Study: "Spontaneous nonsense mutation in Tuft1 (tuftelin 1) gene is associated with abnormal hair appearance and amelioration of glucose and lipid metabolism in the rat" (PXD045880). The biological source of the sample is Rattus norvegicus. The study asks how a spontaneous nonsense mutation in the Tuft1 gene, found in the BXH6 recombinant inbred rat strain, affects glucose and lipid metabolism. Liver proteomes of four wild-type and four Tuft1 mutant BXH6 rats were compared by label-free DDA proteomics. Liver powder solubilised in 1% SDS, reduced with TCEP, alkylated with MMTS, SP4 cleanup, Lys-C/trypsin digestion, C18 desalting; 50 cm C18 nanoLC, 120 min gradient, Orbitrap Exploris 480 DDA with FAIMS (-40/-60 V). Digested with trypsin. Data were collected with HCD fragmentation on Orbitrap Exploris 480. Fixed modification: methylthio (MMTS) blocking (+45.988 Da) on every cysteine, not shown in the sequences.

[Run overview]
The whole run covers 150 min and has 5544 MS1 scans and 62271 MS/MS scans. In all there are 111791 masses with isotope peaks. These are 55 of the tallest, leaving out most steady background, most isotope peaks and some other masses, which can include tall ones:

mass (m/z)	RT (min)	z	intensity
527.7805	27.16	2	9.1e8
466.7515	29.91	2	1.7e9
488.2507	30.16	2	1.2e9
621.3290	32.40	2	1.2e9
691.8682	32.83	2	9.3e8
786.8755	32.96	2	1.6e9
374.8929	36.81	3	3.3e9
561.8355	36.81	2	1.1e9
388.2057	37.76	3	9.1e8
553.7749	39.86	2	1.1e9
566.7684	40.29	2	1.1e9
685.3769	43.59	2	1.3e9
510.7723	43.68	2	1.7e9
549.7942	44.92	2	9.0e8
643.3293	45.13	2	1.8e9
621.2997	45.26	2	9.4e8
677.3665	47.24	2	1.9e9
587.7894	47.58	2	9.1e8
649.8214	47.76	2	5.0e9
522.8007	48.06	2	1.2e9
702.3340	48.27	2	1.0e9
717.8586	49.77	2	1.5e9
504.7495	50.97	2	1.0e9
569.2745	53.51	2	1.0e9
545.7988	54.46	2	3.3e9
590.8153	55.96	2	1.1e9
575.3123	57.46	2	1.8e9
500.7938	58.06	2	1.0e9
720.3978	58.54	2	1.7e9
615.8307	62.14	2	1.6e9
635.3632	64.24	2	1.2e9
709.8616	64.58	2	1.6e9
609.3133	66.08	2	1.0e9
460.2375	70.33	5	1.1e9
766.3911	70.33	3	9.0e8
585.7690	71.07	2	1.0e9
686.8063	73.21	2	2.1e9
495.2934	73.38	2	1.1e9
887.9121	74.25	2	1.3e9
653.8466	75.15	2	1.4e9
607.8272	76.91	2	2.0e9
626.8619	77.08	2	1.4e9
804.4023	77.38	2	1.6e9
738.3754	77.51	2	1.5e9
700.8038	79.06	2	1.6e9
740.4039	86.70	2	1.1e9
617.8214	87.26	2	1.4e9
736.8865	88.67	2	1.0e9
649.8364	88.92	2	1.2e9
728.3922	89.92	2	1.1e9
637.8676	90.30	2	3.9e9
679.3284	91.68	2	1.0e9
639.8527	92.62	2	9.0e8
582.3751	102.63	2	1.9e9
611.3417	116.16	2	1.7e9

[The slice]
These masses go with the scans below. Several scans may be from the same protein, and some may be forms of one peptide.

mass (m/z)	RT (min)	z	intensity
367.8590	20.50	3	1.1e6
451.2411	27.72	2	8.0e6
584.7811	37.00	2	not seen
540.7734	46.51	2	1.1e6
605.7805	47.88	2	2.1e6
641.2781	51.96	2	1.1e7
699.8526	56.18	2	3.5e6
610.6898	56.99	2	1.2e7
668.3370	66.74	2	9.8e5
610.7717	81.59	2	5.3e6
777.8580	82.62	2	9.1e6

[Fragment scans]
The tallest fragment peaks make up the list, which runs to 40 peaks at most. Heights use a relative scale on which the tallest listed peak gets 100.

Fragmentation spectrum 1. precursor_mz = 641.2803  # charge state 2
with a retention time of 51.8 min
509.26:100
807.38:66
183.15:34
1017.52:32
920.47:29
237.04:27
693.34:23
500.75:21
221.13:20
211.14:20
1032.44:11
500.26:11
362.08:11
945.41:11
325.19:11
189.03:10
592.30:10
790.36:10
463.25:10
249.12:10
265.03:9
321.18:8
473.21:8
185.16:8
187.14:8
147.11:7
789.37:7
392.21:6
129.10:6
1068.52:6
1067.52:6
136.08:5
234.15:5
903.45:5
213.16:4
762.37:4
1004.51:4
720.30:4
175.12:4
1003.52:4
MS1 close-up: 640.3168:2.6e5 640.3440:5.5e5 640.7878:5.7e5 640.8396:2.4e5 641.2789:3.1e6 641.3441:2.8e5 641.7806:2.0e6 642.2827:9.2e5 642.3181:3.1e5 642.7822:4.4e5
Identified fragments: y(1) = 147.11 | y(2) = 234.15 | y(3) = 321.18 | y(4) = 392.21 | y(5) = 463.25 | y(6) = 592.30 | y(7) = 693.34 | y(8) = 807.38 | y(9) = 920.47 | y(10) = 1017.52 | y(10)++ = 509.26 | b(2) = 265.03 | b(3) = 362.08 | y(1)-H2O = 129.10 | y(8)-H2O = 789.37 | y(8)-NH3 = 790.36 | y(9)-NH3 = 903.45 | y(10)-H2O++ = 500.26 | y(10)-NH3++ = 500.75 | a(2) = 237.04 | PL-CO internal = 183.15 | PL internal = 211.14 | PLN internal = 325.19
What it could be: {"DCPLNTEAASSK": "99%"}
From: AP-1 complex subunit beta-1 (Ap1b1, P52303)

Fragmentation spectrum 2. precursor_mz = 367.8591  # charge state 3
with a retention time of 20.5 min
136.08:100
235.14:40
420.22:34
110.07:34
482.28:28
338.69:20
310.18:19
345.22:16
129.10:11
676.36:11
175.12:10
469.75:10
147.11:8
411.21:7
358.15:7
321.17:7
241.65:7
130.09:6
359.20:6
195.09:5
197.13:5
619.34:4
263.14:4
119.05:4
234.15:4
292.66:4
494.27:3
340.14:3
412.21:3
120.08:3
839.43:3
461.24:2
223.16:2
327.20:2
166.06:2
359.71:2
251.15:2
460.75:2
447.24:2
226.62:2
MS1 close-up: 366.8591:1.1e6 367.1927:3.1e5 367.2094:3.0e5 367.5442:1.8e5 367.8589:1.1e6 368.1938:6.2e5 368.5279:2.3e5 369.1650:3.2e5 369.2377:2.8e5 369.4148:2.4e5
Identified fragments: y(1) = 175.12 | y(3) = 345.22 | y(4) = 482.28 | y(4)++ = 241.65 | y(5) = 619.34 | y(5)++ = 310.18 | y(6) = 676.36 | y(6)++ = 338.69 | y(7) = 839.43 | y(7)++ = 420.22 | y(8)++ = 469.75 | b(2) = 263.14 | a(2) = 235.14 | GH internal = 195.09 | YGH internal = 358.15 | H immonium = 110.07 | Y immonium = 136.08
What it could be: {"YVYGHHGIR": "99%"}
From: Solute carrier family 25 member 16 (Slc25a16, P16261)

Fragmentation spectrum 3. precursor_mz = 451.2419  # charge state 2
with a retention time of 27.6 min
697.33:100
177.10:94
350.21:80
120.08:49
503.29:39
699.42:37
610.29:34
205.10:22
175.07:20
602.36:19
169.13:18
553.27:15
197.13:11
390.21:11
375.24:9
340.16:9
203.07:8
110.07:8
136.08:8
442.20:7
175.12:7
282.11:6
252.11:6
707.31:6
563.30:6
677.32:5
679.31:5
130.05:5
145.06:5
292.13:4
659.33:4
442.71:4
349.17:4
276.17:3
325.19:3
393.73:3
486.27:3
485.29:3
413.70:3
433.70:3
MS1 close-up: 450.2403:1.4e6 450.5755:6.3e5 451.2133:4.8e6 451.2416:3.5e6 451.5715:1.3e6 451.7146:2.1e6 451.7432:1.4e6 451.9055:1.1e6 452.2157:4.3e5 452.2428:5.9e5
Identified fragments: y(1) = 175.12 | y(3) = 375.24 | y(4) = 503.29 | y(5) = 602.36 | y(6) = 699.42 | y(6)++ = 350.21 | y(7)++ = 393.73 | b(2) = 203.07 | y(4)-H2O = 485.29 | y(4)-NH3 = 486.27 | b(3)-H2O = 282.11 | a(2) = 175.07 | PVQ internal = 325.19
What it could be: {"DSPVQTVR": "99%"}
From: Alanine--glyoxylate aminotransferase 2, mitochondrial (Agxt2, Q64565)
Another precursor seems to contribute: GFSGYNTR (2+, m/z 451.21): b(2) = 205.10 | y(2) = 276.17 | b(3) = 292.13 | y(3) = 390.21 | y(4) = 553.27 | y(5) = 610.29 | y(6) = 697.33

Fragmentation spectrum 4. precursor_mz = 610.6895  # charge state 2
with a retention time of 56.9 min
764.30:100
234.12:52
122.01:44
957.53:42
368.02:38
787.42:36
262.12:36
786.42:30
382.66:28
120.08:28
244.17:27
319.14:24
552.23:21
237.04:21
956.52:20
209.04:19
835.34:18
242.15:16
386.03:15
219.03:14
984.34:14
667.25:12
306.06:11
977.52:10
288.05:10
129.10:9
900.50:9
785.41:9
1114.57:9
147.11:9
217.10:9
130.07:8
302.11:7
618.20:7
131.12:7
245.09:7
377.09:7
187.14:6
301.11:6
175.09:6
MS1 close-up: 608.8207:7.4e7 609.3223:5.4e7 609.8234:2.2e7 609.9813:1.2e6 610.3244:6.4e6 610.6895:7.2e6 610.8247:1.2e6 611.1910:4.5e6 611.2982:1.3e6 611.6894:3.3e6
Identified fragments: y(1) = 147.11 | y(5) = 552.23 | y(6) = 667.25 | y(7) = 764.30 | y(7)++ = 382.66 | y(8) = 835.34 | y(9) = 984.34 | b(2) = 237.04 | b(3) = 386.03 | y(1)-H2O = 129.10 | b(2)-H2O = 219.03 | b(3)-H2O = 368.02 | a(1) = 122.01 | a(2) = 209.04 | PDGCQA internal = 618.20
What it could be: {"CSCAPDGCQAK": "99%"}
From: Alanine--glyoxylate aminotransferase 2, mitochondrial (Agxt2, Q64565)

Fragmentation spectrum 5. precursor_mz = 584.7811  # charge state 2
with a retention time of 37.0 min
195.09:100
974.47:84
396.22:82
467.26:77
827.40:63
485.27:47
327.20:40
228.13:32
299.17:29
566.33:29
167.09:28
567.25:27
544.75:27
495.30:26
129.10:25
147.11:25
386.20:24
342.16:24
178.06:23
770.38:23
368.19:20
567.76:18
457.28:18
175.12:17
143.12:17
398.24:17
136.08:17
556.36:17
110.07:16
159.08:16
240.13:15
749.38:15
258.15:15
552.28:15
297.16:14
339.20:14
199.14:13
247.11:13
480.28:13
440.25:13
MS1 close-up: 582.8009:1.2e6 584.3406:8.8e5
Identified fragments: y(1) = 175.12 | y(6) = 770.38 | y(7) = 827.40 | y(8) = 974.47 | b(2) = 195.09 | b(3) = 342.16 | a(2) = 167.09 | H immonium = 110.07
What it could be: {"GHFGPIHCVR": "90%"}
From: Serine-threonine kinase receptor-associated protein (Strap, Q5XIG8)

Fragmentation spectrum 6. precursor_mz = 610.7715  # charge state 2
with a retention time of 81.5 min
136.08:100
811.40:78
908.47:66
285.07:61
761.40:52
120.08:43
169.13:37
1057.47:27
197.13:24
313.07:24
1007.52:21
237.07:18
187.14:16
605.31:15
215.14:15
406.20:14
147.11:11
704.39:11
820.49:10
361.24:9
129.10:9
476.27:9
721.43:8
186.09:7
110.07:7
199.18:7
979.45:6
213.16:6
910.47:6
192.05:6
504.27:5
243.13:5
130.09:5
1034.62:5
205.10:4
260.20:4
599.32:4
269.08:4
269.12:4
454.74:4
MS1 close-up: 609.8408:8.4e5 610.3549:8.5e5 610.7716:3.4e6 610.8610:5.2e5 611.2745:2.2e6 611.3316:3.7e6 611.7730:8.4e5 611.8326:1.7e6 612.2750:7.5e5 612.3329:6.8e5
Identified fragments: y(1) = 147.11 | y(2) = 260.20 | y(3) = 361.24 | y(4) = 476.27 | y(5) = 605.31 | y(6) = 704.39 | y(7) = 761.40 | y(8) = 908.47 | y(8)++ = 454.74 | y(9) = 1057.47 | b(2) = 313.07 | y(1)-H2O = 129.10 | y(1)-NH3 = 130.09 | a(2) = 285.07 | TL-CO internal = 187.14 | TL-H2O internal = 197.13 | FG internal = 205.10 | TL internal = 215.14 | F immonium = 120.08 | Y immonium = 136.08
What it could be: {"YCFGVEDTLK": "99%"}
From: Eukaryotic peptide chain release factor subunit 1 (Etf1, Q5U2Q7)

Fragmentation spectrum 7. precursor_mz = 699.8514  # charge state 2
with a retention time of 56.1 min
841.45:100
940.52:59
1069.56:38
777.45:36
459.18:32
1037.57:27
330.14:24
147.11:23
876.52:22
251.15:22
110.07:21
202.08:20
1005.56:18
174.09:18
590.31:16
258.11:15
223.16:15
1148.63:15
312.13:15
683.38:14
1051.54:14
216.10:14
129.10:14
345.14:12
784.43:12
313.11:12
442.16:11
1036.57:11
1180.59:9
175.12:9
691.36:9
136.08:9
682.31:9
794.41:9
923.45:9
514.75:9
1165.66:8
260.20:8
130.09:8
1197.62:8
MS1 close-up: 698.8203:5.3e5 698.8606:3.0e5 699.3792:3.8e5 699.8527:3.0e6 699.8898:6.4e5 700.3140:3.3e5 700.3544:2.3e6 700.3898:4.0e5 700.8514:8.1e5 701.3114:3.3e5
Identified fragments: y(1) = 147.11 | y(2) = 260.20 | y(5) = 683.38 | y(6) = 784.43 | y(7) = 841.45 | y(8) = 940.52 | y(9) = 1069.56 | y(10) = 1197.62 | b(2) = 202.08 | b(3) = 330.14 | b(4) = 459.18 | y(1)-H2O = 129.10 | y(1)-NH3 = 130.09 | y(7)-CH4SO = 777.45 | y(8)-CH4SO = 876.52 | y(9)-CH4SO = 1005.56 | y(9)-H2O = 1051.54 | y(10)-NH3 = 1180.59 | y(10)-H2O++ = 590.31 | b(3)-H2O = 312.13 | b(3)-NH3 = 313.11 | b(4)-NH3 = 442.16 | a(2) = 174.09 | SQ internal = 216.10 | QE internal = 258.11 | SQE internal = 345.14 | Y immonium = 136.08
What it could be: {"NSQEVGTYM[Oxidation]LLK": "99%"}
From: Alanine--glyoxylate aminotransferase 2, mitochondrial (Agxt2, Q64565)

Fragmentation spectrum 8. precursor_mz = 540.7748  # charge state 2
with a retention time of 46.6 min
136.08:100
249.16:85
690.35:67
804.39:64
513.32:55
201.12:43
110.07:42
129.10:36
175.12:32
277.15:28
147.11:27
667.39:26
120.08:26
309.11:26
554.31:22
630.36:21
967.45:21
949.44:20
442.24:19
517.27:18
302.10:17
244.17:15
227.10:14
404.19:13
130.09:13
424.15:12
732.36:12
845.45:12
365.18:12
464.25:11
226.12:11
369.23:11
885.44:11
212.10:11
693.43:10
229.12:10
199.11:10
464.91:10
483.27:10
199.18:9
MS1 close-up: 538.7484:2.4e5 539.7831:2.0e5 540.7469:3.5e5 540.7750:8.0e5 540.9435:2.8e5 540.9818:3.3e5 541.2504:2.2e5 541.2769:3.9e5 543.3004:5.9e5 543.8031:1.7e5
Identified fragments: y(1) = 147.11 | y(3) = 365.18 | y(4) = 464.25 | y(6) = 690.35 | y(7) = 804.39 | y(8) = 967.45 | b(2) = 277.15 | y(1)-H2O = 129.10 | y(1)-NH3 = 130.09 | y(8)-H2O = 949.44 | a(2) = 249.16 | PE-CO internal = 199.11 | EV-CO internal = 201.12 | NP internal = 212.10 | PE internal = 227.10 | EV internal = 229.12 | Y immonium = 136.08
What it could be: {"LYNPEVSMK": "99%"}
From: Diaphanous-related formin 2 (Diaph2, A0A8I5ZUN2)
Another precursor seems to contribute: ADDILANPPR (2+, m/z 541.29): y(1) = 175.12 | b(3) = 302.10 | y(3) = 369.23 | y(4) = 483.27 | y(5) = 554.31 | y(6) = 667.39

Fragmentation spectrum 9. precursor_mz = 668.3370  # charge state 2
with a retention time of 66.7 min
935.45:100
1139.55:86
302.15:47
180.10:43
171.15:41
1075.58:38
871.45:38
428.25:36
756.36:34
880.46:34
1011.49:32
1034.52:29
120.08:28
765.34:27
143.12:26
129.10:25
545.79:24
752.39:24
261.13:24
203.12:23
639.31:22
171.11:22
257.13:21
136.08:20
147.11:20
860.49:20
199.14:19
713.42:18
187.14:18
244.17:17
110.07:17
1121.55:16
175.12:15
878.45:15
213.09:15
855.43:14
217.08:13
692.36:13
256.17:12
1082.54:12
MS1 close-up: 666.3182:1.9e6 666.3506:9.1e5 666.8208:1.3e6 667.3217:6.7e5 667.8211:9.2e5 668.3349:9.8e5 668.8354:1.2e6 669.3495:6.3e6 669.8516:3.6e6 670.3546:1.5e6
Identified fragments: y(1) = 147.11 | y(6) = 765.34 | y(8) = 935.45 | y(9) = 1034.52 | b(2) = 171.11 | b(3) = 302.15 | y(1)-H2O = 129.10 | y(8)-CH4SO = 871.45 | a(2) = 143.12
What it could be: {"GLMVGIEM[Oxidation]VQDK": "90%"}
From: Alanine--glyoxylate aminotransferase 2, mitochondrial (Agxt2, Q64565)

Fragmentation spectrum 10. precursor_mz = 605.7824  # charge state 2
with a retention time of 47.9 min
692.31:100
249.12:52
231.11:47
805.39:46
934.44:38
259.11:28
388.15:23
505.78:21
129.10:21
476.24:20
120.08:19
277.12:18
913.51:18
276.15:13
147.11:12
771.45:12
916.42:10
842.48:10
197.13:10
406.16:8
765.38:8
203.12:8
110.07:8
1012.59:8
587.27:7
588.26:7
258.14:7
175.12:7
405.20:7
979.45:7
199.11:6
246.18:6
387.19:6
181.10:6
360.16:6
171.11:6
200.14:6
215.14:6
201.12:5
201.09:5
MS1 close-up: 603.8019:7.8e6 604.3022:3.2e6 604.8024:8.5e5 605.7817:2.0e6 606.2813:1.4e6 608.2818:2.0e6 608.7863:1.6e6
Identified fragments: y(1) = 147.11 | y(2) = 276.15 | y(3) = 405.20 | y(4) = 476.24 | y(6) = 692.31 | y(7) = 805.39 | y(8) = 934.44 | b(2) = 277.12 | b(3) = 406.16 | y(1)-H2O = 129.10 | y(2)-H2O = 258.14 | y(3)-H2O = 387.19 | y(8)-H2O = 916.42 | b(2)-H2O = 259.11 | b(3)-H2O = 388.15 | b(5)-H2O = 588.26 | a(2) = 249.12 | EA internal = 201.09 | IS internal = 201.12 | F immonium = 120.08
What it could be: {"EFEISEAEEK": "99%"}
From: Syndecan-2 (Sdc2, P34900)

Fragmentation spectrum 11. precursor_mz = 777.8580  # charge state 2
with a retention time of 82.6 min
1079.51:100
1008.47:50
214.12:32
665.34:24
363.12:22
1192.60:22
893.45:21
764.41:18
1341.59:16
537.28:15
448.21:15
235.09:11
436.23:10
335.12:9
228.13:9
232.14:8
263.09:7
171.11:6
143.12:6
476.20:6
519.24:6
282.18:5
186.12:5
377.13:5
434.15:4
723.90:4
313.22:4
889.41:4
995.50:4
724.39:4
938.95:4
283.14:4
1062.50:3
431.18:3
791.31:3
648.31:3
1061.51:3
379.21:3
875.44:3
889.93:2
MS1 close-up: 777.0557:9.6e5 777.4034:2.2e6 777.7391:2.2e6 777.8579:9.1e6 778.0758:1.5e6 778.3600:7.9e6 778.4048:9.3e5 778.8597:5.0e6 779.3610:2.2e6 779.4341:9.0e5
Identified fragments: y(2) = 232.14 | y(3) = 379.21 | y(4) = 436.23 | y(5) = 537.28 | y(6) = 665.34 | y(7) = 764.41 | y(8) = 893.45 | y(9) = 1008.47 | y(10) = 1079.51 | y(11) = 1192.60 | y(12) = 1341.59 | b(3) = 214.12 | b(4) = 363.12 | b(5) = 476.20 | b(8) = 791.31 | y(6)-NH3 = 648.31 | y(8)-H2O = 875.44 | y(10)-H2O = 1061.51 | a(3) = 186.12 | a(4) = 335.12 | a(5) = 448.21 | VQ internal = 228.13 | CI-CO internal = 235.09 | CI internal = 263.09
What it could be: {"GGVCIADEVQTGFGR": "99%"}
From: Alanine--glyoxylate aminotransferase 2, mitochondrial (Agxt2, Q64565)

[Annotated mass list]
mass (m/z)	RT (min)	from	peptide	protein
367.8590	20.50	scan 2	YVYGHHGIR	Slc25a16
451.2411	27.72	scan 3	DSPVQTVR	Agxt2
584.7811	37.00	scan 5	GHFGPIHCVR	Strap
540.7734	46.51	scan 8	LYNPEVSMK	Diaph2
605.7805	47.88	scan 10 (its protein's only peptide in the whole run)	EFEISEAEEK	Sdc2 (rests on one peptide)
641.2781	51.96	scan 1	DCPLNTEAASSK	Ap1b1
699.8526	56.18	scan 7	NSQEVGTYM[Oxidation]LLK	Agxt2
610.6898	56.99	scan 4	CSCAPDGCQAK	Agxt2
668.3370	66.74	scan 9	GLMVGIEM[Oxidation]VQDK	Agxt2
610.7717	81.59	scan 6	YCFGVEDTLK	Etf1
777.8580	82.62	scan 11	GGVCIADEVQTGFGR	Agxt2

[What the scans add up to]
- Scans 3, 4, 7, 9 and 11: 5 peptides of Alanine--glyoxylate aminotransferase 2, mitochondrial (Agxt2, Q64565). These scans cover residues 241-248, 250-260, 312-326, 404-415 and 433-444 of its 512 residues.